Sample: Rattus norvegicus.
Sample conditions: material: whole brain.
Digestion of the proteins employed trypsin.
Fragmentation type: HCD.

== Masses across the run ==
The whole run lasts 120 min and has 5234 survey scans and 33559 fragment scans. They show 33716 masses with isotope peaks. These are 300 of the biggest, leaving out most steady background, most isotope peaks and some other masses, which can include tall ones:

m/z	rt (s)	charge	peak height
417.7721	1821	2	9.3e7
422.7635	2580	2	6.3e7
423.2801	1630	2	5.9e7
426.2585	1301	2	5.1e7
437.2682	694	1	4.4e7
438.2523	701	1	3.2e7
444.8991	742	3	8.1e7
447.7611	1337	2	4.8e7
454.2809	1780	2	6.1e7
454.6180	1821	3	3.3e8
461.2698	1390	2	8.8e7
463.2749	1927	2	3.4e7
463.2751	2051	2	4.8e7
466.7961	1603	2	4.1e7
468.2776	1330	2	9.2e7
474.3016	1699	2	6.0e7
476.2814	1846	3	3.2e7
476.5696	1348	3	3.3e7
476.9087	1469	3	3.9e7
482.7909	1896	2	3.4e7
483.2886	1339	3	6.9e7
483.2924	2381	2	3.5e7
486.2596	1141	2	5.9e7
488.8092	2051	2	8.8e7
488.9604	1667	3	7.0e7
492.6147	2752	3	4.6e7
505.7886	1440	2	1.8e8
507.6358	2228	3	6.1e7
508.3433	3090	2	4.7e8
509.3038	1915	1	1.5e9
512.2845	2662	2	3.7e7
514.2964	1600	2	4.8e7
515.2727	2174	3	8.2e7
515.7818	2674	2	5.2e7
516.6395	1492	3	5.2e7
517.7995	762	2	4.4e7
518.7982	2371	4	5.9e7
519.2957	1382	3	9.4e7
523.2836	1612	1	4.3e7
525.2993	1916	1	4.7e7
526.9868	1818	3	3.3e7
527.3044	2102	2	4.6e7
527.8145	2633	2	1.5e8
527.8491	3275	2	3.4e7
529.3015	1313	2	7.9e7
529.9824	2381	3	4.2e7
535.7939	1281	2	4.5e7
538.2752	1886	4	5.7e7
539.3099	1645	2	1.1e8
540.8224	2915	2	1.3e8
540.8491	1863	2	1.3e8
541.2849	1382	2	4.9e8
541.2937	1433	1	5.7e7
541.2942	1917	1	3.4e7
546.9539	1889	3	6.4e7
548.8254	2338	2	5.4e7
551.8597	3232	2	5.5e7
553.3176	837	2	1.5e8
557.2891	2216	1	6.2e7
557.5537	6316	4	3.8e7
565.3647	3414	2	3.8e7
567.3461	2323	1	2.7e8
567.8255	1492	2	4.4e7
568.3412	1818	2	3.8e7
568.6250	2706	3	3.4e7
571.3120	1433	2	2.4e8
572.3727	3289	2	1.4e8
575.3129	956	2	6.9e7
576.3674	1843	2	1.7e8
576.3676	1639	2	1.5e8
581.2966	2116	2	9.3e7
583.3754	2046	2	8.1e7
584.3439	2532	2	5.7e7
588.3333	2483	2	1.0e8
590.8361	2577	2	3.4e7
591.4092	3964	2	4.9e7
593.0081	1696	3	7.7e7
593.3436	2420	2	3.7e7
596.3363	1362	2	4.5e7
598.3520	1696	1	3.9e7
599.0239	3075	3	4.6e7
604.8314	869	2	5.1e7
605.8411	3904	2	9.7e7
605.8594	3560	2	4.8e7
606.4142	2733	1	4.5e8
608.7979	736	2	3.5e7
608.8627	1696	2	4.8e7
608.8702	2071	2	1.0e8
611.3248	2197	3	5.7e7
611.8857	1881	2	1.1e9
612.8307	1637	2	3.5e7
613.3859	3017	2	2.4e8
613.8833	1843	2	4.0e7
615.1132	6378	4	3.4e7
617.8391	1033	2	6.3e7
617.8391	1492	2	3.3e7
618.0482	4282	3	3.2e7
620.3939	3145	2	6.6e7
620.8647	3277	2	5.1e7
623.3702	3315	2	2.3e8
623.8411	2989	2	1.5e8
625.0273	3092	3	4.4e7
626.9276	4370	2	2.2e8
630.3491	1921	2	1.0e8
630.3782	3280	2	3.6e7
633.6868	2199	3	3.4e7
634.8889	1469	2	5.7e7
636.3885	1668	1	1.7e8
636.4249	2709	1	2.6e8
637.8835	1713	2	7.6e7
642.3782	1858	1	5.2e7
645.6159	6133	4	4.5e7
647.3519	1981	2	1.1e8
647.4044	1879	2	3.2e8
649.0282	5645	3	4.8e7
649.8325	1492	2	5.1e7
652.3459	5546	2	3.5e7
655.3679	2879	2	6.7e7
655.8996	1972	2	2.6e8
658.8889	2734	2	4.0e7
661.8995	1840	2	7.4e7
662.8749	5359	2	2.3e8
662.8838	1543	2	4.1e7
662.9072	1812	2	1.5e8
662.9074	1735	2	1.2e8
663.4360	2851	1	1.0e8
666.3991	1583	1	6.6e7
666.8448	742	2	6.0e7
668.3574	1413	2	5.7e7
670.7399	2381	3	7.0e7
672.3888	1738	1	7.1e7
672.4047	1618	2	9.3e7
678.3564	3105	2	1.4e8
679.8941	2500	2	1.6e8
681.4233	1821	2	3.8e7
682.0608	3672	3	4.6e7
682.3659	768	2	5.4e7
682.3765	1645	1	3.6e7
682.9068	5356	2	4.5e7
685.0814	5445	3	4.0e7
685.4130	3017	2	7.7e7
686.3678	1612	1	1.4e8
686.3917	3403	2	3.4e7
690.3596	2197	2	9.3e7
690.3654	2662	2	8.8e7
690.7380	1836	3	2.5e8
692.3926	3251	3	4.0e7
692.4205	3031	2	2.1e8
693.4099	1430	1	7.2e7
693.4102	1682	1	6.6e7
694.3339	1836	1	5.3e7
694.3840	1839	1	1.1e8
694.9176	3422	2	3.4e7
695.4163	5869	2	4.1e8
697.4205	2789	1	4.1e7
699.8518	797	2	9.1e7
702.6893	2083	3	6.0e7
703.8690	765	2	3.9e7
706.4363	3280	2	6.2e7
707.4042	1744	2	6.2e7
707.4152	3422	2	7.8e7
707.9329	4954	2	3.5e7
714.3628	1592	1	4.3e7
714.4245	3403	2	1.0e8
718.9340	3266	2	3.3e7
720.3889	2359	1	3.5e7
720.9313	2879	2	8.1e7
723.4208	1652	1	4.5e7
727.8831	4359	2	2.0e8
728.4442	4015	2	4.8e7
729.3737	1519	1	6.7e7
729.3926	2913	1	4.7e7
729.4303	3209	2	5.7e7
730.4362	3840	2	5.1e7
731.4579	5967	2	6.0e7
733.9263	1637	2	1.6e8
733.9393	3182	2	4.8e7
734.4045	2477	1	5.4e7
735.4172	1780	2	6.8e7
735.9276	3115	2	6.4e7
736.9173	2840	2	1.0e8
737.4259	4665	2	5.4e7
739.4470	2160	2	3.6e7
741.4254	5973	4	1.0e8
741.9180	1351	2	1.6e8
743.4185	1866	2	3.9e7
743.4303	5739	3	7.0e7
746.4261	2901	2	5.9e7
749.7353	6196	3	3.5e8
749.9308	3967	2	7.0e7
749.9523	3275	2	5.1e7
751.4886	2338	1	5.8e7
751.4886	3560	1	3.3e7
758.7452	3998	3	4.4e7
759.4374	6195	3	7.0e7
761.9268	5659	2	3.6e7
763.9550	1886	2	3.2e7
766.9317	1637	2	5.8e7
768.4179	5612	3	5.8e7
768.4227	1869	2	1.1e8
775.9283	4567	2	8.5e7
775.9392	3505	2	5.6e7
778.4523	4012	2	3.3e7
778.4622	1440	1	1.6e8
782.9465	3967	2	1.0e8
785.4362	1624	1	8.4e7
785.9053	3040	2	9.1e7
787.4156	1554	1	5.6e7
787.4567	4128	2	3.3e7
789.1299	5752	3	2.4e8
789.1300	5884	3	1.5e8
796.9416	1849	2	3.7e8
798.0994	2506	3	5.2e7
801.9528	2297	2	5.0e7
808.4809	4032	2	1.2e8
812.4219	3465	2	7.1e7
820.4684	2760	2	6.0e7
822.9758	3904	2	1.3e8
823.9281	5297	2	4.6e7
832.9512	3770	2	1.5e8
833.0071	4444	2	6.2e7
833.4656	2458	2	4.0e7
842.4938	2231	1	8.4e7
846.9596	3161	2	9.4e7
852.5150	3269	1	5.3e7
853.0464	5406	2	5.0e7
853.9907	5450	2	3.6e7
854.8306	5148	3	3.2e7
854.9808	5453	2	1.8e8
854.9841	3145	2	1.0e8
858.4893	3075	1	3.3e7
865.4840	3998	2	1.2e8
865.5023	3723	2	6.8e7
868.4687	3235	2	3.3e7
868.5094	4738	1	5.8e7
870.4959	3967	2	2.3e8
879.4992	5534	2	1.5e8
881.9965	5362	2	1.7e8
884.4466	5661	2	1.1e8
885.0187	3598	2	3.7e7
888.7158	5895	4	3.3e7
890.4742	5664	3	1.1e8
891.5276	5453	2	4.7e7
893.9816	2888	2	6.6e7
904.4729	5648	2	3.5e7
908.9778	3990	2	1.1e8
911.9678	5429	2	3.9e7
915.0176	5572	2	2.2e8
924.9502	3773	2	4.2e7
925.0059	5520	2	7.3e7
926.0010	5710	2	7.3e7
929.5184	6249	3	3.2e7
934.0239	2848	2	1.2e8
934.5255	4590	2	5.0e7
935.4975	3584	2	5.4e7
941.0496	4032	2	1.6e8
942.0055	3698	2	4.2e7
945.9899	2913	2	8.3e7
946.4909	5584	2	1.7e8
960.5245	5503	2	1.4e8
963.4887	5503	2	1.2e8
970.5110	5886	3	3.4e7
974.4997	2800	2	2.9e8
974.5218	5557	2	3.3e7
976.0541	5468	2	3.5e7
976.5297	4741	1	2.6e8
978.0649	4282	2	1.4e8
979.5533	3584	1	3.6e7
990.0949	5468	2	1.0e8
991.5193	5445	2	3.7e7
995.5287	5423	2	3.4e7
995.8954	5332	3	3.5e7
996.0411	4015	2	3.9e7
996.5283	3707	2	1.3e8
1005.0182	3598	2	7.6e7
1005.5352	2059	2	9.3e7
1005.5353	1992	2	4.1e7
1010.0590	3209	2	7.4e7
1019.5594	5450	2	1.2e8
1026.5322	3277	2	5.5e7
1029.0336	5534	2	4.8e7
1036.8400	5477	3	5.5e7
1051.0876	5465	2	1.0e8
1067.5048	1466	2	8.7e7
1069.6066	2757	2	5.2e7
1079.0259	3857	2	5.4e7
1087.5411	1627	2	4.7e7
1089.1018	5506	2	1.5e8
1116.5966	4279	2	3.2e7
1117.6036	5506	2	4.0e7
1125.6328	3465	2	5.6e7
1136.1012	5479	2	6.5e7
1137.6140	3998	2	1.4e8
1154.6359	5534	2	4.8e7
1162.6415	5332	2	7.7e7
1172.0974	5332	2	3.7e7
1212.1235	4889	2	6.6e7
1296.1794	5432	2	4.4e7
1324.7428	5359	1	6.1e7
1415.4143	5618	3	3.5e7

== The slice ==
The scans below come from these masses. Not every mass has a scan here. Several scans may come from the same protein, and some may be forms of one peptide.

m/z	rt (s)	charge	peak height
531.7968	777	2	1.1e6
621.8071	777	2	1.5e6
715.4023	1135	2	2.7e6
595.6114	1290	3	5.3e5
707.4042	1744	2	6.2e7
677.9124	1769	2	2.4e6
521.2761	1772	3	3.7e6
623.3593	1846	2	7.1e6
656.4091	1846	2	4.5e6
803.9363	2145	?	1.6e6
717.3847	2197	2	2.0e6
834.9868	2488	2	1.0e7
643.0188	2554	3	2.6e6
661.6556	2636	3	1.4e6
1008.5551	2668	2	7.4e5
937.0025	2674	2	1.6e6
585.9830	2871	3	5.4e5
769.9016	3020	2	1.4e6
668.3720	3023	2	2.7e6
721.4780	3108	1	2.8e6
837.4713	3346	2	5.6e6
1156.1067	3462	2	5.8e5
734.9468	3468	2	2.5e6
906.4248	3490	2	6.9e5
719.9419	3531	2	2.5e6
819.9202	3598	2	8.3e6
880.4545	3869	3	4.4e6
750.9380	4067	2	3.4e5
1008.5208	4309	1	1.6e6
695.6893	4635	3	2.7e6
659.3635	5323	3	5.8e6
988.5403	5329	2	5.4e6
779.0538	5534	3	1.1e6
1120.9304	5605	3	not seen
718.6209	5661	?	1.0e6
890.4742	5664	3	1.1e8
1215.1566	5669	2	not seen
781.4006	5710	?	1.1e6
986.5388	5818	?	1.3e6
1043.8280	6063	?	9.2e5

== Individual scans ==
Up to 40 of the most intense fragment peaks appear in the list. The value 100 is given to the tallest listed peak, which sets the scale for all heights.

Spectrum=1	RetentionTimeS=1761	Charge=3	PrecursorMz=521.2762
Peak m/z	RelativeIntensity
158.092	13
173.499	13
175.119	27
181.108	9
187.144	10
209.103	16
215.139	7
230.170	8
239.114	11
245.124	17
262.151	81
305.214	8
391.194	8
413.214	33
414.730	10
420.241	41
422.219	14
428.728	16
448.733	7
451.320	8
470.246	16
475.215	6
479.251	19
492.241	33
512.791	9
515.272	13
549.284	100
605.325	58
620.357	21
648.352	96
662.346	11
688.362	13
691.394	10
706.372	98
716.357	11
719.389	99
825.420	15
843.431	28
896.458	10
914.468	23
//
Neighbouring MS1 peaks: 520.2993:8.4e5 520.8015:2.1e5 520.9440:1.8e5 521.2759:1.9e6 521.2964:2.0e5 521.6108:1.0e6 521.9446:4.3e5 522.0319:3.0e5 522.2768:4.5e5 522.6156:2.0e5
Peaks accounted for: {"158.092": "y1-17", "175.119": "y1", "181.108": "internal AH-28", "187.144": "internal TL-28", "209.103": "internal AH", "215.139": "internal TL", "239.114": "internal HT", "245.124": "y2-17", "262.151": "y2", "305.214": "intact tag", "391.194": "y3", "413.214": "y7-18(2+)", "420.241": "b1", "422.219": "y7(2+)", "428.728": "b5(2+)", "448.733": "y8-18(2+)", "470.246": "b6-18(2+)", "475.215": "y4-17", "479.251": "b6(2+)", "492.241": "y4", "515.272": "p-18(3+)", "549.284": "b2", "605.325": "y5", "620.357": "a3", "648.352": "b3", "688.362": "y6-18", "691.394": "a4", "706.372": "y6", "719.389": "b4", "825.420": "y7-18", "843.431": "y7", "896.458": "y8-18", "914.468": "y8"}
Proposed peptides:
1. (tmtpro)-DEVAHTLTESR [0.99]
Source protein: RAC-gamma serine/threonine-protein kinase (Akt3, Q63484)

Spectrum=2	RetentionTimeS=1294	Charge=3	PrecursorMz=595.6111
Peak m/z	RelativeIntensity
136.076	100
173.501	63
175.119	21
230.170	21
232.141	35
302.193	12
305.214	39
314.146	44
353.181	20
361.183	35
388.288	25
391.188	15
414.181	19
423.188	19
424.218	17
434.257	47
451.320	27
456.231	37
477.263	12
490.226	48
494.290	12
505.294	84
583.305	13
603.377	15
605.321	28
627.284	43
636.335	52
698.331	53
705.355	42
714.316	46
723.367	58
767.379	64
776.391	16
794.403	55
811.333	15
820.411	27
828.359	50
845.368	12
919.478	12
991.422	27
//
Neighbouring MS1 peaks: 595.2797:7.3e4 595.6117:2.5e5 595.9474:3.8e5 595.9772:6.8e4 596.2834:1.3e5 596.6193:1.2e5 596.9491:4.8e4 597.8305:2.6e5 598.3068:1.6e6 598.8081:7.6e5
Peaks accounted for: {"136.076": "Y immonium", "175.119": "y1", "232.141": "y2", "305.214": "intact tag", "314.146": "y5(2+)", "361.183": "y3", "434.257": "b1", "490.226": "y4", "505.294": "b2", "627.284": "y5", "636.335": "b3", "705.355": "b4-18", "714.316": "y6", "723.367": "b4", "776.391": "b5-18", "794.403": "b5", "811.333": "y7-17", "828.359": "y7", "991.422": "y8"}
Proposed peptides:
1. (tmtpro)-EAMSAYNSHEEGR [0.99]
Source protein: Glycogen debranching enzyme (Agl, A6HVA9)

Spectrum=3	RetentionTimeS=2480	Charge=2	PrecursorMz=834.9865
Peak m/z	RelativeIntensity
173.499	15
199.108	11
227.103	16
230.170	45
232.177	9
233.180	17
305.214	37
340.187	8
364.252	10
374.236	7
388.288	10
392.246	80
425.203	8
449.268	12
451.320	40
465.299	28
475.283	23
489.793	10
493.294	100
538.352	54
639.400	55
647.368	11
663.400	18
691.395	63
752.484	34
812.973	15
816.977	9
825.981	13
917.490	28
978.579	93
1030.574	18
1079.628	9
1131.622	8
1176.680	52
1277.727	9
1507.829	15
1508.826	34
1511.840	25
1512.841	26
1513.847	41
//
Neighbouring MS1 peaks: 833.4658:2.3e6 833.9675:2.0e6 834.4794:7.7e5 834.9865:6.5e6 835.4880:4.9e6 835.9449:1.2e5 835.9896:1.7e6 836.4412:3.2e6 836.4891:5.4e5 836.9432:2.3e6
Peaks accounted for: {"199.108": "internal TP", "227.103": "internal PE", "305.214": "intact tag", "340.187": "internal PEL", "364.252": "a1", "392.246": "b1", "425.203": "internal PTPE", "451.320": "y1", "465.299": "a2", "475.283": "b2-18", "489.793": "y6(2+)", "493.294": "b2", "538.352": "y2", "639.400": "y3", "663.400": "a4", "691.395": "b4", "752.484": "y4", "825.981": "p-18(2+)", "917.490": "b6", "978.579": "y6", "1030.574": "b7", "1079.628": "y7", "1131.622": "b8", "1176.680": "y8", "1277.727": "y9"}
Proposed peptides:
1. (tmtpro)-STPTPELTSK(tmtpro) [0.99]
Source protein: SH3-containing GRB2-like protein 3-interacting protein 1 (Sgip1, P0DJJ3)

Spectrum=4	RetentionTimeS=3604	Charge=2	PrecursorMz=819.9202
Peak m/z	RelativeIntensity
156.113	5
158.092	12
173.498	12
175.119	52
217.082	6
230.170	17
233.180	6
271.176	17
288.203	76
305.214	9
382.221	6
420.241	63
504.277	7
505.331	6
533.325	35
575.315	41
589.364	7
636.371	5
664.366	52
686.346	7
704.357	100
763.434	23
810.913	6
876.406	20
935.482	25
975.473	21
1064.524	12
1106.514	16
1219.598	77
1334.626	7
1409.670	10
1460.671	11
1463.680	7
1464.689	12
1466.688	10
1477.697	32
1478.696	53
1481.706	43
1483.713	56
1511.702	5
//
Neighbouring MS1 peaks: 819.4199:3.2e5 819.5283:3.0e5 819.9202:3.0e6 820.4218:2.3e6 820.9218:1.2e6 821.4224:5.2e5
Peaks accounted for: {"158.092": "y1-17", "175.119": "y1", "217.082": "internal SE", "271.176": "y2-17", "288.203": "y2", "305.214": "intact tag", "420.241": "b1", "504.277": "y4", "505.331": "a2", "533.325": "b2", "575.315": "y5", "636.371": "a3", "664.366": "b3", "686.346": "y6-18", "704.357": "y6", "763.434": "b4", "810.913": "p-18(2+)", "876.406": "y8", "935.482": "b6", "975.473": "y9", "1064.524": "b7", "1106.514": "y10", "1219.598": "y11"}
Proposed peptides:
1. (tmtpro)-DLMVGDEASELR [0.99]
Source protein: Actin-related protein 2 (Actr2, Q5M7U6)

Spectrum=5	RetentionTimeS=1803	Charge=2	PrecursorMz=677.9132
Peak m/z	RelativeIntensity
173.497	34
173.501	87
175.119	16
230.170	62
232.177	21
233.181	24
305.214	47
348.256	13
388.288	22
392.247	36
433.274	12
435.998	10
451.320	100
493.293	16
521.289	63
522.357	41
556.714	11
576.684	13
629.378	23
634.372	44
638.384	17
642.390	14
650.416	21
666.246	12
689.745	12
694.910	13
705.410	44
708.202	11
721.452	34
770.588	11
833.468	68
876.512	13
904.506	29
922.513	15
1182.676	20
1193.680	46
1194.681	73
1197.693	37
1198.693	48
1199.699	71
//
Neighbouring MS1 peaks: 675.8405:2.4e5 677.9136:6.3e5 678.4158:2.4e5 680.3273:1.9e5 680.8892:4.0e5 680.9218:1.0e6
Peaks accounted for: {"305.214": "intact tag", "392.247": "b1", "451.320": "y1", "493.293": "a2", "521.289": "b2", "522.357": "y2", "634.372": "b3", "650.416": "y3", "705.410": "b4", "721.452": "y4", "833.468": "b5", "876.512": "a6", "904.506": "b6"}
Proposed peptides:
1. (tmtpro)-SELAQAK(tmtpro) [0.99]
Source protein: A-kinase anchoring protein 9 (Akap9, A0A0G2K548)

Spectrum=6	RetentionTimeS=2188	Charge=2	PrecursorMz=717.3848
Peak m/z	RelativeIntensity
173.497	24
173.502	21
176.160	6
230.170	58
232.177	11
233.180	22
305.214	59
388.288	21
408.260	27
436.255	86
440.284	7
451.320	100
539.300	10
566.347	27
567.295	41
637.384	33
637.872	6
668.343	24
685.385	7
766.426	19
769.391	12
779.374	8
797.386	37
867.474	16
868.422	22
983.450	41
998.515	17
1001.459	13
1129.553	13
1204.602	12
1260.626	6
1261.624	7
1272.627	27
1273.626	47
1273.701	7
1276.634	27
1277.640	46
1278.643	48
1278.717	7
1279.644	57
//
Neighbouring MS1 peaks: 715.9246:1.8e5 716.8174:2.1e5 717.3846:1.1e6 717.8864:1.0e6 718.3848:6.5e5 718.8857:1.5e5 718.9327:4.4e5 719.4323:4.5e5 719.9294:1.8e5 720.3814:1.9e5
Peaks accounted for: {"305.214": "intact tag", "408.260": "a1", "436.255": "b1", "451.320": "y1", "539.300": "a2", "567.295": "b2", "637.384": "y3", "668.343": "b3", "766.426": "y4", "769.391": "a4", "779.374": "b4-18", "797.386": "b4", "867.474": "y5", "983.450": "b6", "998.515": "y6"}
Proposed peptides:
1. (tmtpro)-MMTEEGK(tmtpro) [0.50]
2. (tmtpro)-MMETEGK(tmtpro) [0.15]
The peaks leave doubt about the order of one residue pair.

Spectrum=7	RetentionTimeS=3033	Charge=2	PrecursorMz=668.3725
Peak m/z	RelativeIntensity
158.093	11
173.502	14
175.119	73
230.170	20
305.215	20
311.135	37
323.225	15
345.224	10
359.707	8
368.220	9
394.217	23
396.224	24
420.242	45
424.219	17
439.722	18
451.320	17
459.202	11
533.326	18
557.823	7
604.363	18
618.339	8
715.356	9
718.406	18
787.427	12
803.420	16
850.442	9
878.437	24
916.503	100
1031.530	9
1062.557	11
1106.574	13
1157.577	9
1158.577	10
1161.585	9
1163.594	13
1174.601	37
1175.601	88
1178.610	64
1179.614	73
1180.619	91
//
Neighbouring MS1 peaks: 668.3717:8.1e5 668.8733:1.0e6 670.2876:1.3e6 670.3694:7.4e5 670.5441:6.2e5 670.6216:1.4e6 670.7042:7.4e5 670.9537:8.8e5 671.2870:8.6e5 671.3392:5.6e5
Peaks accounted for: {"158.093": "y1-17", "175.119": "y1", "305.215": "intact tag", "345.224": "y3", "420.242": "b1", "459.202": "internal IANC(cam)", "533.326": "b2", "604.363": "b3", "618.339": "y5", "715.356": "y6-17", "718.406": "b4", "803.420": "y7", "850.442": "a5", "878.437": "b5", "916.503": "y8", "1062.557": "b7"}
Proposed peptides:
1. (tmtpro)-DIANC(cam)LAVR [0.99]
Source protein: Sorting nexin-16 (Snx16, P57769)

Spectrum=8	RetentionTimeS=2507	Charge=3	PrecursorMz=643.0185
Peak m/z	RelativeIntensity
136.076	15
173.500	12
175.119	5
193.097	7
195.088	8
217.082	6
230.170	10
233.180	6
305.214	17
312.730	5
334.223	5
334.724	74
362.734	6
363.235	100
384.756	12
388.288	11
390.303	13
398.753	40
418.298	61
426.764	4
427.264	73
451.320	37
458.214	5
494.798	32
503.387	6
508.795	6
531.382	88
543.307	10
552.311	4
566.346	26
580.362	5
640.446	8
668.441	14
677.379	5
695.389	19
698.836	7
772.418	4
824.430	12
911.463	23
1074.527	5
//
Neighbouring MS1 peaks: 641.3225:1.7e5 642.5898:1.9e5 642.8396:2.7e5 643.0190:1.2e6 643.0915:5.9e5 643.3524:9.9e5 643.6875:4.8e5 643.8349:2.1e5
Peaks accounted for: {"136.076": "Y immonium", "195.088": "internal HG", "217.082": "internal SE", "305.214": "intact tag", "334.724": "b3(2+)", "363.235": "b4(2+)", "390.303": "a1", "398.753": "b5(2+)", "418.298": "b1", "427.264": "b6(2+)", "451.320": "y1", "503.387": "a2", "508.795": "b7(2+)", "531.382": "b2", "543.307": "b8-18(2+)", "552.311": "b8(2+)", "566.346": "y2", "640.446": "a3", "668.441": "b3", "677.379": "y3-18", "695.389": "y3", "698.836": "y10(2+)", "824.430": "y4", "911.463": "y5", "1074.527": "y6"}
Proposed peptides:
1. (tmtpro)-IIHGAGYSEEDK(tmtpro) [0.99]
Source protein: Guanine nucleotide-binding protein subunit alpha-11 (Gna11, Q9JID2)

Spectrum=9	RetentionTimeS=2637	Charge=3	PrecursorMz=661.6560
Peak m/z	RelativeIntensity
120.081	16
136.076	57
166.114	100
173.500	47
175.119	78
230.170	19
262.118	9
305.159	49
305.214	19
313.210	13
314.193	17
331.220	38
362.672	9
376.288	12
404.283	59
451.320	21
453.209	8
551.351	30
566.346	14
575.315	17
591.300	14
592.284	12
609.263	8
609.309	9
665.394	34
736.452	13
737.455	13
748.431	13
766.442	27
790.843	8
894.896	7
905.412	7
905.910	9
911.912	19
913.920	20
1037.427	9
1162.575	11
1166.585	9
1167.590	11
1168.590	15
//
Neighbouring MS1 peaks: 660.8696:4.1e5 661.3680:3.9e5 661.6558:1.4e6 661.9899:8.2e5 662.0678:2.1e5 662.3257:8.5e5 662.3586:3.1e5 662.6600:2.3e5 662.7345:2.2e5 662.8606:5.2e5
Peaks accounted for: {"120.081": "F immonium", "136.076": "Y immonium", "166.114": "y2(2+)", "175.119": "y1", "262.118": "internal FN", "305.159": "y4(2+)", "305.214": "intact tag", "313.210": "y2-18", "314.193": "y2-17", "331.220": "y2", "362.672": "y5(2+)", "376.288": "a1", "404.283": "b1", "551.351": "b2", "591.300": "y4-18", "592.284": "y4-17", "609.263": "y9(2+)", "609.309": "y4", "665.394": "b3", "748.431": "b4-18", "766.442": "b4", "1037.427": "y8-17"}
Proposed peptides:
1. (tmtpro)-VFNTYSNEDYDRR [0.99]
Source protein: Neurabin-1 (Ppp1r9a, O35867)

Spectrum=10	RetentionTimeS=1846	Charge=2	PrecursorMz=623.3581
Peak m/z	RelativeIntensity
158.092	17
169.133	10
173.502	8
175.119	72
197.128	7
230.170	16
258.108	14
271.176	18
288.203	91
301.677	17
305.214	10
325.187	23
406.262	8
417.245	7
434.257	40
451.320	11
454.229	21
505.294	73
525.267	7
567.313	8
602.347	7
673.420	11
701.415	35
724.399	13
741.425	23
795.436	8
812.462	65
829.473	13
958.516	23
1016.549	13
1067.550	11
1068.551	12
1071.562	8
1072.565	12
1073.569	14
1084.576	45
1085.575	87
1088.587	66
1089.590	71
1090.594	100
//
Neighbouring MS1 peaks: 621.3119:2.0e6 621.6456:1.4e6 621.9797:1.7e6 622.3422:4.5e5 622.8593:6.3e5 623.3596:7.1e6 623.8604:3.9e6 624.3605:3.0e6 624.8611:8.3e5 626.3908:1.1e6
Peaks accounted for: {"158.092": "y1-17", "169.133": "internal PV-28", "175.119": "y1", "197.128": "internal PV", "258.108": "internal QE", "271.176": "y2-17", "288.203": "y2", "305.214": "intact tag", "325.187": "internal PVQ", "406.262": "a1", "417.245": "y3", "434.257": "b1", "454.229": "internal PVQE", "505.294": "b2", "567.313": "internal PVQEL", "602.347": "b3", "673.420": "a4", "701.415": "b4", "724.399": "y6-17", "741.425": "y6", "795.436": "y7-17", "812.462": "y7", "829.473": "b5", "958.516": "b6"}
Proposed peptides:
1. (tmtpro)-EAPVQELR [0.99]
Source protein: Vacuolar protein sorting 13 homolog A (Vps13a, A0A8I5ZVN0)

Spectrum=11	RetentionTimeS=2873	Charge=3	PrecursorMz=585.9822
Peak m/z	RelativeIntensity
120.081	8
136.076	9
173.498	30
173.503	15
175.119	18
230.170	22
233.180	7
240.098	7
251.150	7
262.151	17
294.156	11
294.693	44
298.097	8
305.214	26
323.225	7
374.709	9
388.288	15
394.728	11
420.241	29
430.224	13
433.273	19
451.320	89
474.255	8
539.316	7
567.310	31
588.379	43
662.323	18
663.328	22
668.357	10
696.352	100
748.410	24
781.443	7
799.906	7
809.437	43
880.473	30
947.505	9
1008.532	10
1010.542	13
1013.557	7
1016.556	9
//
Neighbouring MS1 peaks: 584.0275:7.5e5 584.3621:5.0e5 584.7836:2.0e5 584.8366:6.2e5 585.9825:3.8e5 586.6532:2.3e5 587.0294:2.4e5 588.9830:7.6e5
Peaks accounted for: {"120.081": "F immonium", "294.693": "y2(2+)", "298.097": "internal C(cam)H", "305.214": "intact tag", "374.709": "y3(2+)", "420.241": "b1", "430.224": "y4-17(2+)", "451.320": "y1", "474.255": "y5(2+)", "539.316": "a2", "567.310": "b2", "588.379": "y2", "668.357": "a3", "696.352": "b3", "748.410": "y3", "781.443": "a4", "809.437": "b4", "880.473": "b5", "947.505": "y5", "1008.532": "b6"}
Proposed peptides:
1. (tmtpro)-DFELAQC(cam)HK(tmtpro) [0.99]
Source protein: A-kinase anchoring protein 9 (Akap9, A0A0G2K548)

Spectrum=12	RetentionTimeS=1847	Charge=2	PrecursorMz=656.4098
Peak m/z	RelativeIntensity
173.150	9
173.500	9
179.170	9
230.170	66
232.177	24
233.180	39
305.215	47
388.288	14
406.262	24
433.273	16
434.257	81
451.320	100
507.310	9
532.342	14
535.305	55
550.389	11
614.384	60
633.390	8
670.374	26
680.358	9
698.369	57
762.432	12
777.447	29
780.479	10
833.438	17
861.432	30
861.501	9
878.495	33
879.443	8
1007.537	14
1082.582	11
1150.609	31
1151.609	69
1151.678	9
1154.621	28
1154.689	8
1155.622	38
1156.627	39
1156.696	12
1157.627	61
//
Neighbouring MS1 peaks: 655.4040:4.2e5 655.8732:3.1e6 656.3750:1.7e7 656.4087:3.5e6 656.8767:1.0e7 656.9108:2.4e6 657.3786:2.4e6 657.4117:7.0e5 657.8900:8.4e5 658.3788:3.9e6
Peaks accounted for: {"305.215": "intact tag", "433.273": "b2", "451.320": "y1", "532.342": "b3", "550.389": "y2", "633.390": "b4", "762.432": "b5", "780.479": "y4", "861.501": "b6"}
Proposed peptides:
1. (tmtpro)-GAVTEVK(tmtpro) [0.98]
Source protein: Cathepsin F (Ctsf, Q499S6)

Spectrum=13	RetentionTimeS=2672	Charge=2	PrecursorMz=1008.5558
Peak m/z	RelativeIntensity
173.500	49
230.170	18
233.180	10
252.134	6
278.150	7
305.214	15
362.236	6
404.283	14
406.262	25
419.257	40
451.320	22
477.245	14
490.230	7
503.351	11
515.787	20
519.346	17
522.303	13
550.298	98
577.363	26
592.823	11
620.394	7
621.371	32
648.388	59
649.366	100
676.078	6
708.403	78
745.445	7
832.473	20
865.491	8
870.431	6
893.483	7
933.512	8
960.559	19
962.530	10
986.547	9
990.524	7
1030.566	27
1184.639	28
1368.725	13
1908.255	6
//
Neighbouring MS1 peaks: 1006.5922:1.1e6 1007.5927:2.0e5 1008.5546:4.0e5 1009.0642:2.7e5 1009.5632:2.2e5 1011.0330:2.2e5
Peaks accounted for: {"252.134": "internal PGP", "305.214": "intact tag", "406.262": "b1", "451.320": "y1", "477.245": "internal PGPPQ", "515.787": "y6(2+)", "519.346": "b2", "592.823": "y8(2+)", "620.394": "a3", "648.388": "b3", "708.403": "y3", "745.445": "b4", "832.473": "b5", "933.512": "y5", "986.547": "b7", "1030.566": "y6", "1184.639": "y8", "1368.725": "y10"}
Proposed peptides:
1. (tmtpro)-TLEPSPGPPQPC(cam)K(tmtpro) [0.99]
Source protein: Phosphoinositide phospholipase C (Plcd3, A0ABK0LMR7)

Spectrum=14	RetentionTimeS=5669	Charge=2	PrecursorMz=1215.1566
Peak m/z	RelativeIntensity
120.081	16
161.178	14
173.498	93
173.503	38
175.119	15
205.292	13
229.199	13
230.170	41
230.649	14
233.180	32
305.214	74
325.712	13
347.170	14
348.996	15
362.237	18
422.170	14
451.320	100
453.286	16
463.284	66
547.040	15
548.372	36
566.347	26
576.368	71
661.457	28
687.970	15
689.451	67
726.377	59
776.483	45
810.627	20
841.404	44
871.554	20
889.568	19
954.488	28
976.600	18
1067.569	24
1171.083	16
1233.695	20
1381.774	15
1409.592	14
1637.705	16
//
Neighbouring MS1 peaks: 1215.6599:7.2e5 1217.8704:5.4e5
Peaks accounted for: {"305.214": "intact tag", "362.237": "b1", "451.320": "y1", "463.284": "b2", "548.372": "a3", "566.347": "y2", "576.368": "b3", "661.457": "a4", "689.451": "b4", "726.377": "y3", "776.483": "b5", "841.404": "y4", "871.554": "b6-18", "889.568": "b6", "954.488": "y5", "976.600": "b7", "1067.569": "y6", "1233.695": "b9"}
Proposed peptides:
1. (tmtpro)-GTLLSLSEQELLDC(cam)DK(tmtpro) [0.99]
Source protein: Cathepsin F (Ctsf, Q499S6)

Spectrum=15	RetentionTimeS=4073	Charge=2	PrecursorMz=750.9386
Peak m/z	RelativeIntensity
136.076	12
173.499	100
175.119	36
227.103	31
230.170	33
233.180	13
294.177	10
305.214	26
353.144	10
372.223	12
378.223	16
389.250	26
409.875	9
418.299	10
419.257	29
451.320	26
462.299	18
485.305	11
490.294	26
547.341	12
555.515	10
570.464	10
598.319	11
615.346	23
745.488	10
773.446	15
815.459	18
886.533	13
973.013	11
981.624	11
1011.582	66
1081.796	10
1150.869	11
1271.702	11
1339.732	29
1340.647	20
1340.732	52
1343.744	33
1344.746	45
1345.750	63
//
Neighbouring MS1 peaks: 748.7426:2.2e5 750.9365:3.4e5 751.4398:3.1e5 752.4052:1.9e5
Peaks accounted for: {"175.119": "y1", "305.214": "intact tag", "372.223": "y3-17", "389.250": "y3", "419.257": "b1", "462.299": "a2", "490.294": "b2", "598.319": "y5-17", "615.346": "y5", "773.446": "b5", "815.459": "y7", "886.533": "b6", "1011.582": "y9"}
Proposed peptides:
1. (tmtpro)-NAPVSLPELTR [0.99]
Source protein: Gem-associated protein 5 (Gemin5, D3ZGD0)

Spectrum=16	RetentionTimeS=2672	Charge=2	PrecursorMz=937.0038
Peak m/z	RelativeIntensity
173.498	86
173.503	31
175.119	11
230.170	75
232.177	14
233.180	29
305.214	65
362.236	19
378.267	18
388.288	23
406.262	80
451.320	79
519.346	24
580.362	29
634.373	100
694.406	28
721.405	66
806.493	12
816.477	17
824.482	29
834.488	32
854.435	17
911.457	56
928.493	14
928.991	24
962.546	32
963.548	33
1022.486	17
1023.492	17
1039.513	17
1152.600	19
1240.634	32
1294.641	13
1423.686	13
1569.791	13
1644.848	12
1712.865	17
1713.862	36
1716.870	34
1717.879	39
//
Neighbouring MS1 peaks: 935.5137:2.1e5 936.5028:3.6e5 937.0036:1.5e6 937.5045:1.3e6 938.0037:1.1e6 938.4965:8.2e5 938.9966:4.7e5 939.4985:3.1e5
Peaks accounted for: {"305.214": "intact tag", "378.267": "a1", "406.262": "b1", "451.320": "y1", "519.346": "b2", "580.362": "y2", "634.373": "b3", "694.406": "y3", "721.405": "b4", "806.493": "a5", "816.477": "b5-18", "834.488": "b5", "854.435": "y4", "911.457": "y5", "928.493": "p-17(2+)", "928.991": "p-17(2+) iso1", "962.546": "b6", "963.548": "b6 iso1", "1022.486": "y6-17", "1023.492": "y6-17 iso1", "1039.513": "y6", "1152.600": "y7"}
Proposed peptides:
1. (tmtpro)-TLDSLQGC(cam)NEK(tmtpro) [0.99]
Source protein: RCG46046 (Astn1, A6ID38)

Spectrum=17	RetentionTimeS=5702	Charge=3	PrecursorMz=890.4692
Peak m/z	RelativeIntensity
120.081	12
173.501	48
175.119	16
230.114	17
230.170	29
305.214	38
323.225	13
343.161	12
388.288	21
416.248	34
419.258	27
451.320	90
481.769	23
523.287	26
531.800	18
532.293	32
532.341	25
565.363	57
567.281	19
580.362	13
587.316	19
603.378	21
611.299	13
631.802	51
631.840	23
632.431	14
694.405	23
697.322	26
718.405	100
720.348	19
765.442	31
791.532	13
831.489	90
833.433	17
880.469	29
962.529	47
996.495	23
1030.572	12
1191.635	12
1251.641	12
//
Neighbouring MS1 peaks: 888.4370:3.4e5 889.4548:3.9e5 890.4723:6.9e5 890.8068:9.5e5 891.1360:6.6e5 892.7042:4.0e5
Peaks accounted for: {"230.114": "internal TQ", "305.214": "intact tag", "419.258": "b1", "451.320": "y1", "532.341": "b2", "565.363": "y2", "603.378": "b3", "694.405": "y3", "718.405": "b4", "765.442": "y4", "831.489": "b5", "880.469": "y5", "962.529": "b6", "1191.635": "b8", "1251.641": "y8"}
Proposed peptides:
1. (tmtpro)-NIADLMTQAGVEELDAENK(tmtpro) [0.99]
Source protein: Heat shock factor-binding protein 1 (Hsbp1, Q8K3X8)

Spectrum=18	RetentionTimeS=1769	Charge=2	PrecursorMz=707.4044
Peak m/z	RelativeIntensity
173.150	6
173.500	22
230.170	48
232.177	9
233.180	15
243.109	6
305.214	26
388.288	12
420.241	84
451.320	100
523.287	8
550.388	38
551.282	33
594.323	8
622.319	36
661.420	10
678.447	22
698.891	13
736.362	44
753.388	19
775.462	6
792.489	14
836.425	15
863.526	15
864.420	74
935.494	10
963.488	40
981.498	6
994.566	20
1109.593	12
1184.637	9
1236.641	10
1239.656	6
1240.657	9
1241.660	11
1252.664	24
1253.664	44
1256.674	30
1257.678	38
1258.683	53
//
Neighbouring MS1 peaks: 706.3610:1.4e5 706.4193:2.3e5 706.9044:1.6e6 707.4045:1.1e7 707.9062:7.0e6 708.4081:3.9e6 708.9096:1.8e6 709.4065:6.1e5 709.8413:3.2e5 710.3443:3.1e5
Peaks accounted for: {"243.109": "internal NQ", "305.214": "intact tag", "420.241": "b1", "451.320": "y1", "523.287": "a2", "550.388": "y2", "551.282": "b2", "594.323": "a3", "622.319": "b3", "661.420": "y3-17", "678.447": "y3", "698.891": "p-17(2+)", "736.362": "b4", "775.462": "y4-17", "792.489": "y4", "836.425": "a5", "863.526": "y5", "864.420": "b5", "935.494": "a6", "963.488": "b6", "994.566": "y6"}
Proposed peptides:
1. (tmtpro)-DMANQVK(tmtpro) [0.99]
Source protein: Parkinson disease protein 7 homolog (Park7, O88767)

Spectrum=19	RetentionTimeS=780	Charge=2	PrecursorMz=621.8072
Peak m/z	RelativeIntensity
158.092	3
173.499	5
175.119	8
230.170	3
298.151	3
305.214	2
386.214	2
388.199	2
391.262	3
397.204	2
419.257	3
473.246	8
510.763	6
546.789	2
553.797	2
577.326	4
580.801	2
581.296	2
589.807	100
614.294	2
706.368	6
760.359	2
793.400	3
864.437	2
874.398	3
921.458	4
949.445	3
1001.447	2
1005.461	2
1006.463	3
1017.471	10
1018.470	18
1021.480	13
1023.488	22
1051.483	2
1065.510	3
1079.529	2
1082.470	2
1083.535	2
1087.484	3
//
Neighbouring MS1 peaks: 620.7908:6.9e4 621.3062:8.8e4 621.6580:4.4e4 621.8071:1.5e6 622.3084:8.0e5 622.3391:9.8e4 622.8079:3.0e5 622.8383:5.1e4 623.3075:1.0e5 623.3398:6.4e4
Peaks accounted for: {"158.092": "y1-17", "175.119": "y1", "305.214": "intact tag", "386.214": "y4-64", "391.262": "a1", "419.257": "b1", "473.246": "y5-64", "577.326": "b3", "589.807": "p-64(2+)", "706.368": "b4", "760.359": "y8-64", "793.400": "b5", "864.437": "b6", "921.458": "b7"}
Proposed peptides:
1. (tmtpro)-NSAESAGM(ox)R [0.90]
Source protein: Xaa-Pro aminopeptidase 1 (Xpnpep1, O54975)

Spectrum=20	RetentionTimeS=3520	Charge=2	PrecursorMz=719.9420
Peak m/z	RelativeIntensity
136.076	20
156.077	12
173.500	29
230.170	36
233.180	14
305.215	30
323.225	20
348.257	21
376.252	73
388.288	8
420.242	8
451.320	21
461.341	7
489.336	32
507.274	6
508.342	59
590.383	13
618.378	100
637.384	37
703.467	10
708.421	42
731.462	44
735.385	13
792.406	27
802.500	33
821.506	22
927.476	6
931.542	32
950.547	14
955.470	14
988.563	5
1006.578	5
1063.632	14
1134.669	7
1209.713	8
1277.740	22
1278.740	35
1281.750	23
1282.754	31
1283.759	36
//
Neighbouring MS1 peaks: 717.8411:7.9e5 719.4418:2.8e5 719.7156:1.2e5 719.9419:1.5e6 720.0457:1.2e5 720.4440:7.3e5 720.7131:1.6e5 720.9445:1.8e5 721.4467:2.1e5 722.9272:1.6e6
Peaks accounted for: {"305.215": "intact tag", "348.257": "a1", "376.252": "b1", "451.320": "y1", "461.341": "a2", "489.336": "b2", "508.342": "y2", "590.383": "a3", "618.378": "b3", "637.384": "y3", "703.467": "a4", "708.421": "y4", "731.462": "b4", "802.500": "b5", "821.506": "y5", "931.542": "b6", "950.547": "y6", "988.563": "b7", "1063.632": "y7"}
Proposed peptides:
1. (tmtpro)-ALEIAEGK(tmtpro) [0.99]
Source protein: Glycogen debranching enzyme (Agl, A6HVA9)

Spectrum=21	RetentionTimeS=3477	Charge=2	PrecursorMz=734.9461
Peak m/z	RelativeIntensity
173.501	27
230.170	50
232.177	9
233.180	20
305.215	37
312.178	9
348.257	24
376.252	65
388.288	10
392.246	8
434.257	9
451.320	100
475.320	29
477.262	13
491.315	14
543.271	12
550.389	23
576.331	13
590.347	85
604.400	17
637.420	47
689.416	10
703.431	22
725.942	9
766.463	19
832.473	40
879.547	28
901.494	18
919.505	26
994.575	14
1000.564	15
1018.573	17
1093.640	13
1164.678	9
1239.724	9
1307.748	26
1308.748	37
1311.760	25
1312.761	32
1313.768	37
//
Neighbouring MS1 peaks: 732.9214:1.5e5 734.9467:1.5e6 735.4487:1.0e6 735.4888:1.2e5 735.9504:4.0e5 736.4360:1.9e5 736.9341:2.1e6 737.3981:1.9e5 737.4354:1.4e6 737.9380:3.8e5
Peaks accounted for: {"305.215": "intact tag", "348.257": "a1", "376.252": "b1", "451.320": "y1", "475.320": "b2", "550.389": "y2", "590.347": "b3", "637.420": "y3", "703.431": "b4", "725.942": "p-18(2+)", "766.463": "y4", "832.473": "b5", "879.547": "y5", "901.494": "b6-18", "919.505": "b6", "994.575": "y6", "1000.564": "b7-18", "1018.573": "b7", "1093.640": "y7"}
Proposed peptides:
1. (tmtpro)-AVDLESVK(tmtpro) [0.99]
Source protein: Microtubule-associated protein 4 (Map4, Q5M7W5)

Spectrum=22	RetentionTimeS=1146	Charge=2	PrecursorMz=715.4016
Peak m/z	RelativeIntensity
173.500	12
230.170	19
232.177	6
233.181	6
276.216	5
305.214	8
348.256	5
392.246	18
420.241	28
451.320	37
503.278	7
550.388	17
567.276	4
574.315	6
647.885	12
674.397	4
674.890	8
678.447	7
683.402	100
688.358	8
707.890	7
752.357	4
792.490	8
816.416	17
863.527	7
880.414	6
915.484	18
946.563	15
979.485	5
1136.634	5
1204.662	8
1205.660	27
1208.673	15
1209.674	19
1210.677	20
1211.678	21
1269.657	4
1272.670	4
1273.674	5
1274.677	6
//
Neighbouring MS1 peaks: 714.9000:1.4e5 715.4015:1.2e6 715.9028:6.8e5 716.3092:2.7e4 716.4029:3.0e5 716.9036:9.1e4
Compared with scan 18, this peptide measures about 15.99 Da heavier. Recurring here: that scan's b1, y1, y2, y3, y4 and y5. Moved by the same mass: that scan's b2 to 567.276, b4 to 752.357, b5 to 880.414, b6 to 979.485.
Peaks accounted for: {"305.214": "intact tag", "392.246": "a1", "420.241": "b1", "451.320": "y1", "503.278": "b2-64", "550.388": "y2", "567.276": "b2", "574.315": "b3-64", "678.447": "y3", "683.402": "p-64(2+)", "688.358": "b4-64", "752.357": "b4", "792.490": "y4", "816.416": "b5-64", "863.527": "y5", "880.414": "b5", "915.484": "b6-64", "946.563": "y6-64", "979.485": "b6"}
Proposed peptides:
1. (tmtpro)-DM(ox)ANQVK(tmtpro) [0.99]
Source protein: Parkinson disease protein 7 homolog (Park7, O88767)

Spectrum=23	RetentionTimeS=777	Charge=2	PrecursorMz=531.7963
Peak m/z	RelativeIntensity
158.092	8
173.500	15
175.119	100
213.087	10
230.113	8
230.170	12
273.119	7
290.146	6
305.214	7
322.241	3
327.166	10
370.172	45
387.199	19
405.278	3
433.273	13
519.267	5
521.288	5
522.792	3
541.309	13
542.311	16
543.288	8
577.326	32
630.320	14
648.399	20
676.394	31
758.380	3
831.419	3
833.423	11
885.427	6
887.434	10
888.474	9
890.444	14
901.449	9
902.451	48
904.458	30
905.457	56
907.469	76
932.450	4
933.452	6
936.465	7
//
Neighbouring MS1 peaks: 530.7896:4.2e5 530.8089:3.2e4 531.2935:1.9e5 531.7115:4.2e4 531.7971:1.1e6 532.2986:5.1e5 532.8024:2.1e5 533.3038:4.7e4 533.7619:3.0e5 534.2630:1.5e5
Peaks accounted for: {"158.092": "y1-17", "175.119": "y1", "213.087": "internal PD", "273.119": "y2-17", "290.146": "y2", "305.214": "intact tag", "370.172": "y3-17", "387.199": "y3", "405.278": "a1", "433.273": "b1", "522.792": "p-18(2+)", "543.288": "y5", "577.326": "b3", "630.320": "y6", "648.399": "a4", "676.394": "b4", "888.474": "b6"}
Proposed peptides:
1. (tmtpro)-QSGVPDR [0.99]
Source protein: Ig-like domain-containing protein (AABR07060872.1, F1M229)

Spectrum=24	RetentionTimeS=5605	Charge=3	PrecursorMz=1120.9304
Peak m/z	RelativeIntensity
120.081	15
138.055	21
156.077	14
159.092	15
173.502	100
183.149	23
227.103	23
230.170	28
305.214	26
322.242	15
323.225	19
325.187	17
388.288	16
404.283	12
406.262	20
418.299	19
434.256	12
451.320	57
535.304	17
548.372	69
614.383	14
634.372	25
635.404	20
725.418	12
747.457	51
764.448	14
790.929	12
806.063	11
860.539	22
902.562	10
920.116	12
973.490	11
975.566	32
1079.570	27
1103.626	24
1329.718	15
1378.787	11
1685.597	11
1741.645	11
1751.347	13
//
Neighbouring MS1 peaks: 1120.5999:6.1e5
Peaks accounted for: {"159.092": "W immonium", "227.103": "internal PE", "305.214": "intact tag", "325.187": "internal PIN", "406.262": "b1", "451.320": "y1", "535.304": "b2", "548.372": "y2", "634.372": "b3", "635.404": "y3", "747.457": "b4", "764.448": "y4", "860.539": "b5", "975.566": "b6", "1079.570": "y7", "1103.626": "b7", "1329.718": "b9"}
Proposed peptides:
1. (tmtpro)-TEVLLDQPEIWGSGQPINPSMESPK(tmtpro) [0.99]
Source protein: SH3-containing GRB2-like protein 3-interacting protein 1 (Sgip1, P0DJJ3)

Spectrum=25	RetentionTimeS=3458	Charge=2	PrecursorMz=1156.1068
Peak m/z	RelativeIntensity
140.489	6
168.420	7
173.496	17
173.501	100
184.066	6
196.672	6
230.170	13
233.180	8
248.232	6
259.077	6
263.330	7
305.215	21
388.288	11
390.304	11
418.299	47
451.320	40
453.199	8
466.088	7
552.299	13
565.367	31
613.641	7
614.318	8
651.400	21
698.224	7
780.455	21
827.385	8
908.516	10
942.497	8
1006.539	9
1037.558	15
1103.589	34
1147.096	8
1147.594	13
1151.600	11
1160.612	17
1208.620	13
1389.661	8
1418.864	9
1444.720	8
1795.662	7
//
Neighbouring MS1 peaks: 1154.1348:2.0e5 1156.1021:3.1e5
Peaks accounted for: {"305.215": "intact tag", "390.304": "a1", "418.299": "b1", "451.320": "y1", "453.199": "internal PPEE", "552.299": "y7(2+)", "565.367": "b2", "651.400": "y3", "780.455": "b4", "908.516": "b5", "1006.539": "y6", "1037.558": "b6", "1103.589": "y7", "1147.096": "p-18(2+)", "1147.594": "p-17(2+)", "1151.600": "b7", "1160.612": "y8", "1208.620": "b8"}
Proposed peptides:
1. (tmtpro)-LFSQQENGPPEEAEK(tmtpro) [0.99]
Source protein: Formin 2 (Fmn2, A0A8I6AUE2)

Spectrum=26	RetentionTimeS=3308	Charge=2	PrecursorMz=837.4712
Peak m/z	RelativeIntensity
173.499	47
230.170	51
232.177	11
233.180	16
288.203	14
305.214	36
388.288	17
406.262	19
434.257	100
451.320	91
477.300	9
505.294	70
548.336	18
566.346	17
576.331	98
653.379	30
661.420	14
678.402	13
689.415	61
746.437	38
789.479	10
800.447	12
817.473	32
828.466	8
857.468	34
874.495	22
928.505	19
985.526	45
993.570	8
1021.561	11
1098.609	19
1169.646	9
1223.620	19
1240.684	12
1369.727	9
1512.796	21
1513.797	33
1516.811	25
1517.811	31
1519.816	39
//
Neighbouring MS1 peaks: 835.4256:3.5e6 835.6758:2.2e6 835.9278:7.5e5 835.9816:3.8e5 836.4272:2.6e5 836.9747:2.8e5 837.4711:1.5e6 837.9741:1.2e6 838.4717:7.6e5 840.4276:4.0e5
Peaks accounted for: {"305.214": "intact tag", "406.262": "a1", "434.257": "b1", "451.320": "y1", "477.300": "a2", "505.294": "b2", "548.336": "a3", "566.346": "y2", "576.331": "b3", "653.379": "y3", "661.420": "a4", "689.415": "b4", "746.437": "b5", "789.479": "a6", "800.447": "y4", "817.473": "b6", "828.466": "p-18(2+)", "857.468": "y5", "874.495": "b7", "928.505": "y6", "985.526": "y7", "993.570": "a8", "1021.561": "b8", "1098.609": "y8", "1169.646": "y9", "1223.620": "b10", "1240.684": "y10"}
Proposed peptides:
1. (tmtpro)-EAALGAGFSDK(tmtpro) [0.99]
Source protein: Trifunctional enzyme subunit beta, mitochondrial (Hadhb, Q60587)

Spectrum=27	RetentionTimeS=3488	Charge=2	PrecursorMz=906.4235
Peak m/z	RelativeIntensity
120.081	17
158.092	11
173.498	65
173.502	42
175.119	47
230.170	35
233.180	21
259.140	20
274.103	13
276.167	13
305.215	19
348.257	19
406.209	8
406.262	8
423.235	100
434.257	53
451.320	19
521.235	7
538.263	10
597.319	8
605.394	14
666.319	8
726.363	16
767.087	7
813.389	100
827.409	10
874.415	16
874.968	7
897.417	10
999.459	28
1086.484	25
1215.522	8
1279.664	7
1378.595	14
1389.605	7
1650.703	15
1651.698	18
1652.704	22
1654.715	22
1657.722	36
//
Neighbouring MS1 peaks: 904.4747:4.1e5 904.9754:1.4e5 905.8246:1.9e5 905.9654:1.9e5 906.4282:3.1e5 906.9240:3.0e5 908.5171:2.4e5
Peaks accounted for: {"120.081": "F immonium", "158.092": "y1-17", "175.119": "y1", "259.140": "y2-17", "274.103": "internal TGD", "276.167": "y2", "305.215": "intact tag", "406.209": "y3-17", "406.262": "a1", "423.235": "y3", "434.257": "b1", "521.235": "y4-17", "538.263": "y4", "597.319": "b2", "666.319": "y5", "726.363": "b3", "813.389": "y6", "827.409": "b4", "897.417": "p-18(2+)", "999.459": "b6", "1086.484": "y9", "1215.522": "y10", "1378.595": "y11", "1389.605": "b9"}
Proposed peptides:
1. (tmtpro)-EYETGDFQDFTR [0.99]
Source protein: Synergin, gamma (Synrg, A0A0G2JZ76)

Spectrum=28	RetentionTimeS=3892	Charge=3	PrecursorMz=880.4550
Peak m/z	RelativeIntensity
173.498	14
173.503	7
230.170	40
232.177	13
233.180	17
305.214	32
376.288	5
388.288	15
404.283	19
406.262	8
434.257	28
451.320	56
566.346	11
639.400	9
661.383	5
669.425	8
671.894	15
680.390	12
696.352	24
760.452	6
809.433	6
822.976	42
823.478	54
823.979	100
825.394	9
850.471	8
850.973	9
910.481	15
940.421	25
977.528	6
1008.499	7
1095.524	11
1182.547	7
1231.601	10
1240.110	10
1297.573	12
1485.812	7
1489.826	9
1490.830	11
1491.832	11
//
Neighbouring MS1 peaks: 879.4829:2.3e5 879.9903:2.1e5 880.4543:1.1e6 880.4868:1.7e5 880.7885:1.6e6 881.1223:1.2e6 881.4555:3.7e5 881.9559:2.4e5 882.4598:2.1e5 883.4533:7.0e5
Peaks accounted for: {"305.214": "intact tag", "406.262": "a1", "434.257": "b1", "451.320": "y1", "566.346": "y2", "671.894": "y6(2+)", "680.390": "y3", "696.352": "b3", "809.433": "y4", "825.394": "b4", "850.471": "y9(2+)", "850.973": "y9(2+) iso1", "910.481": "y5", "940.421": "b5", "1182.547": "b7", "1297.573": "b8"}
Proposed peptides:
1. (tmtpro)-EFDEDLEDK(tmtpro)TENDK(tmtpro) [0.99]
Source protein: Neuronal-specific septin-3 (Septin3, Q9WU34)

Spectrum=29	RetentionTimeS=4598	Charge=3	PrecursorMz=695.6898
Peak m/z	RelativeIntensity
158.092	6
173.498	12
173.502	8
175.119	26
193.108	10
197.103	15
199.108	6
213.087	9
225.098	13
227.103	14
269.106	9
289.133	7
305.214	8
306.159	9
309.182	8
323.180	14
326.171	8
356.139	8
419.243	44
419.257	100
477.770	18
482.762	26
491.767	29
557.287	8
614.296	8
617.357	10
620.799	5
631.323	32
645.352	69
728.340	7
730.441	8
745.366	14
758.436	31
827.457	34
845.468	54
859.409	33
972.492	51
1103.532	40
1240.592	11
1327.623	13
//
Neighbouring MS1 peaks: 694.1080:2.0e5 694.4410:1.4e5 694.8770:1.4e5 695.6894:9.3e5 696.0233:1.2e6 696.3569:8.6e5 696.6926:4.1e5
Peaks accounted for: {"158.092": "y1-17", "175.119": "y1", "197.103": "internal SH-28", "199.108": "internal PE-28", "213.087": "internal PD", "225.098": "internal SH", "227.103": "internal PE", "269.106": "internal HM", "289.133": "y2-17", "305.214": "intact tag", "306.159": "y2", "326.171": "internal PDI", "356.139": "internal SHM", "419.243": "y3", "419.257": "b1", "482.762": "b6-18(2+)", "491.767": "b6(2+)", "557.287": "b7(2+)", "614.296": "y5-17", "617.357": "a3", "620.799": "y10(2+)", "631.323": "y5", "645.352": "b3", "728.340": "y6-17", "730.441": "a4", "745.366": "y6", "758.436": "b4", "827.457": "b5-18", "845.468": "b5", "859.409": "y7", "972.492": "y8", "1103.532": "y9", "1240.592": "y10", "1327.623": "y11"}
Proposed peptides:
1. (tmtpro)-NPEISHMLNNPDIMR [0.99]
Source protein: a variant or close relative of Ubiquilin 2 (Ubqln2, D4AA63)

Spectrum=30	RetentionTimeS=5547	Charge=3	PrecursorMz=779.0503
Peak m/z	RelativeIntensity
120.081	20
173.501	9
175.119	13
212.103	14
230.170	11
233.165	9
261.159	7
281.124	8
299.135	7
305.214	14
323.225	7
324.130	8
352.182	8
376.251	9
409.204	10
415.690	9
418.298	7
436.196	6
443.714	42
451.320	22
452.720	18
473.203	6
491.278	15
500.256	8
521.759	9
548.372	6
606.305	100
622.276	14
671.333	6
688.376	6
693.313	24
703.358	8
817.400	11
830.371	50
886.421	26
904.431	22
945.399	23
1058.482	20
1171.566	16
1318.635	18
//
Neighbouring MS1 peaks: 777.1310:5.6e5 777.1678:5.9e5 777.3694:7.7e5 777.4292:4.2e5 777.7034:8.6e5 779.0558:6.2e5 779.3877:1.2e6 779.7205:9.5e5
Peaks accounted for: {"120.081": "F immonium", "175.119": "y1", "212.103": "internal PN", "233.165": "internal IF-28", "261.159": "internal IF", "281.124": "internal PNS-18", "299.135": "internal PNS", "305.214": "intact tag", "324.130": "internal DHA", "376.251": "b1", "415.690": "y6(2+)", "436.196": "y3", "473.203": "y7(2+)", "491.278": "b2", "606.305": "b3", "622.276": "y4", "693.313": "y5", "703.358": "b4", "817.400": "b5", "830.371": "y6", "886.421": "b6-18", "904.431": "b6", "945.399": "y7", "1058.482": "y8", "1171.566": "y9", "1318.635": "y10"}
Proposed peptides:
1. (tmtpro)-ADDPNSIFLIDHAWTC(cam)R [0.99]
Source protein: Tubulin tyrosine ligase like 12 (Ttll12, D4A1Q9)

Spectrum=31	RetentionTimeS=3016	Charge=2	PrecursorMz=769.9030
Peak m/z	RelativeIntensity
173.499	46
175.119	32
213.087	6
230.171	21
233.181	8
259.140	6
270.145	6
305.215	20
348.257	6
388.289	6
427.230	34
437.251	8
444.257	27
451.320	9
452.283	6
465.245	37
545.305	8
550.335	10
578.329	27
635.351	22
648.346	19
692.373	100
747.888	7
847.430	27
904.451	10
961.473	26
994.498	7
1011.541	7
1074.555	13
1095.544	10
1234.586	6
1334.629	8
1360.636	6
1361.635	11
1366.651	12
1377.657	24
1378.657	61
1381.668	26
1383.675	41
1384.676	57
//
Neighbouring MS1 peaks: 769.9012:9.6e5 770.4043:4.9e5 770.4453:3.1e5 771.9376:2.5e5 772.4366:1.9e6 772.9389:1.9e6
Peaks accounted for: {"175.119": "y1", "213.087": "internal PD", "259.140": "y2-17", "270.145": "internal TPA", "305.215": "intact tag", "427.230": "y4-17", "437.251": "a1", "444.257": "y4", "465.245": "b1", "545.305": "y5", "550.335": "a2", "578.329": "b2", "635.351": "b3", "692.373": "y6", "847.430": "b5", "904.451": "y8", "961.473": "y9", "994.498": "b6", "1074.555": "y10", "1095.544": "b7"}
Proposed peptides:
1. (tmtpro)-C(cam)LGPDFTPATR [0.99]
Source protein: Neuroglobin (Ngb, Q99JA8)

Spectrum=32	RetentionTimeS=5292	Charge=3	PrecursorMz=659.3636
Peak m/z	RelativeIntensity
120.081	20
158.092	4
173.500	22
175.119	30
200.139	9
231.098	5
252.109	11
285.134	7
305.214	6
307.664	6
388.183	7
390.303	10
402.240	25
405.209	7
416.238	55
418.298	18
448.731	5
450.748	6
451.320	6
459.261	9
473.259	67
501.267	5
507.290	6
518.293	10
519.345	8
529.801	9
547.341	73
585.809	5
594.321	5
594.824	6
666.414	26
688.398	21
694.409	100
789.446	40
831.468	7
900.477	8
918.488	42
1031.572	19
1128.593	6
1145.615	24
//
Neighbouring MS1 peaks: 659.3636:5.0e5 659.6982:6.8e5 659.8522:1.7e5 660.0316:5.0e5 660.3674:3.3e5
Peaks accounted for: {"120.081": "F immonium", "158.092": "y1-17", "175.119": "y1", "231.098": "internal ET", "252.109": "internal HN", "285.134": "internal FH", "305.214": "intact tag", "388.183": "y3-17", "390.303": "a1", "405.209": "y3", "416.238": "b4(2+)", "418.298": "b1", "473.259": "b5(2+)", "501.267": "y4-17", "518.293": "y4", "519.345": "a2", "529.801": "b6(2+)", "547.341": "b2", "585.809": "b7-17(2+)", "594.321": "b7(2+)", "594.824": "b7(2+) iso1", "666.414": "a3", "688.398": "y6", "694.409": "b3", "789.446": "y7", "831.468": "b4", "900.477": "y8-18", "918.488": "y8", "1031.572": "y9", "1128.593": "y10-17", "1145.615": "y10"}
Proposed peptides:
1. (tmtpro)-LEFHNIETGIITER [0.99]
Source protein: Neurexin-1 (Nrxn1, Q63372)

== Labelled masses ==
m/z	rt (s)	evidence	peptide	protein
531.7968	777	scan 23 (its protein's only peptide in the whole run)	(tmtpro)-QSGVPDR	Ig-like domain-containing protein (F1M229) (rests on one peptide)
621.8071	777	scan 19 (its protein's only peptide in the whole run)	(tmtpro)-NSAESAGM(ox)R	Xpnpep1 (rests on one peptide)
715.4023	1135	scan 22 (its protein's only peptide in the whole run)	(tmtpro)-DM(ox)ANQVK(tmtpro)	Park7 (rests on one peptide)
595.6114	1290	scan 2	(tmtpro)-EAMSAYNSHEEGR	Agl
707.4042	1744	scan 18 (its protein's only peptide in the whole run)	(tmtpro)-DMANQVK(tmtpro)	Park7 (rests on one peptide)
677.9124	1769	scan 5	(tmtpro)-SELAQAK(tmtpro)	Akap9
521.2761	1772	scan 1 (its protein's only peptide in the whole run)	(tmtpro)-DEVAHTLTESR	Akt3 (rests on one peptide)
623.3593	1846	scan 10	(tmtpro)-EAPVQELR	Vps13a
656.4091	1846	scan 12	(tmtpro)-GAVTEVK(tmtpro)	Ctsf
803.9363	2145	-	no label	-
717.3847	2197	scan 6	(tmtpro)-MMTEEGK(tmtpro) (uncertain)	-
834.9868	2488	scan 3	(tmtpro)-STPTPELTSK(tmtpro)	Sgip1
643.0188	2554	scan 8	(tmtpro)-IIHGAGYSEEDK(tmtpro)	Gna11
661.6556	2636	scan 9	(tmtpro)-VFNTYSNEDYDRR	Ppp1r9a
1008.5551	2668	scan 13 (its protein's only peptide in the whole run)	(tmtpro)-TLEPSPGPPQPC(cam)K(tmtpro)	Plcd3 (rests on one peptide)
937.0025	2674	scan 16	(tmtpro)-TLDSLQGC(cam)NEK(tmtpro)	Astn1
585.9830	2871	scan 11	(tmtpro)-DFELAQC(cam)HK(tmtpro)	Akap9
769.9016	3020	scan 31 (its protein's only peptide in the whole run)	(tmtpro)-C(cam)LGPDFTPATR	Ngb (rests on one peptide)
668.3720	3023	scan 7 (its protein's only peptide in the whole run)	(tmtpro)-DIANC(cam)LAVR	Snx16 (rests on one peptide)
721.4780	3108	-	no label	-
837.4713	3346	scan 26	(tmtpro)-EAALGAGFSDK(tmtpro)	Hadhb
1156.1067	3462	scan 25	(tmtpro)-LFSQQENGPPEEAEK(tmtpro)	Fmn2
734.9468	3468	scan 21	(tmtpro)-AVDLESVK(tmtpro)	Map4
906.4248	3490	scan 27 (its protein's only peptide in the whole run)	(tmtpro)-EYETGDFQDFTR	Synrg (rests on one peptide)
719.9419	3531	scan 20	(tmtpro)-ALEIAEGK(tmtpro)	Agl
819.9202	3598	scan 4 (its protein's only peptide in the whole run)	(tmtpro)-DLMVGDEASELR	Actr2 (rests on one peptide)
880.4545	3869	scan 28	(tmtpro)-EFDEDLEDK(tmtpro)TENDK(tmtpro)	Septin3
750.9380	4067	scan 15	(tmtpro)-NAPVSLPELTR	Gemin5
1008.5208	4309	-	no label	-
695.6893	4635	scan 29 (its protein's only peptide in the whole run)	(tmtpro)-NPEISHMLNNPDIMR	a variant or close relative of Ubqln2 (rests on one peptide)
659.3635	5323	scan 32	(tmtpro)-LEFHNIETGIITER	Nrxn1
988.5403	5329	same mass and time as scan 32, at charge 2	(tmtpro)-LEFHNIETGIITER	Nrxn1
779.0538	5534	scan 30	(tmtpro)-ADDPNSIFLIDHAWTC(cam)R	Ttll12
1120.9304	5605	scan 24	(tmtpro)-TEVLLDQPEIWGSGQPINPSMESPK(tmtpro)	Sgip1
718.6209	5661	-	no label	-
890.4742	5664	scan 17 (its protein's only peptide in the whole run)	(tmtpro)-NIADLMTQAGVEELDAENK(tmtpro)	Hsbp1 (rests on one peptide)
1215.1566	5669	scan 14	(tmtpro)-GTLLSLSEQELLDC(cam)DK(tmtpro)	Ctsf
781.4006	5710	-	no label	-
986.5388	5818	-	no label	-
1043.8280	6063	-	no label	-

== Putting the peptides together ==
- Scans 2 and 20: 2 peptides of Glycogen debranching enzyme (Agl, A6HVA9). These scans cover residues 579-591 and 1400-1407 of its 1532 residues.
- Scans 3 and 24: 2 peptides of SH3-containing GRB2-like protein 3-interacting protein 1 (Sgip1, P0DJJ3). These scans cover residues 179-188 and 214-238 of its 827 residues.
- Scans 5 and 11: 2 peptides of A-kinase anchoring protein 9 (Akap9, A0A0G2K548). These scans cover residues 2469-2477 and 3109-3115 of its 3847 residues.
- Scans 12 and 14: 2 peptides of Cathepsin F (Ctsf, Q499S6). These scans cover residues 259-265 and 291-306 of its 462 residues.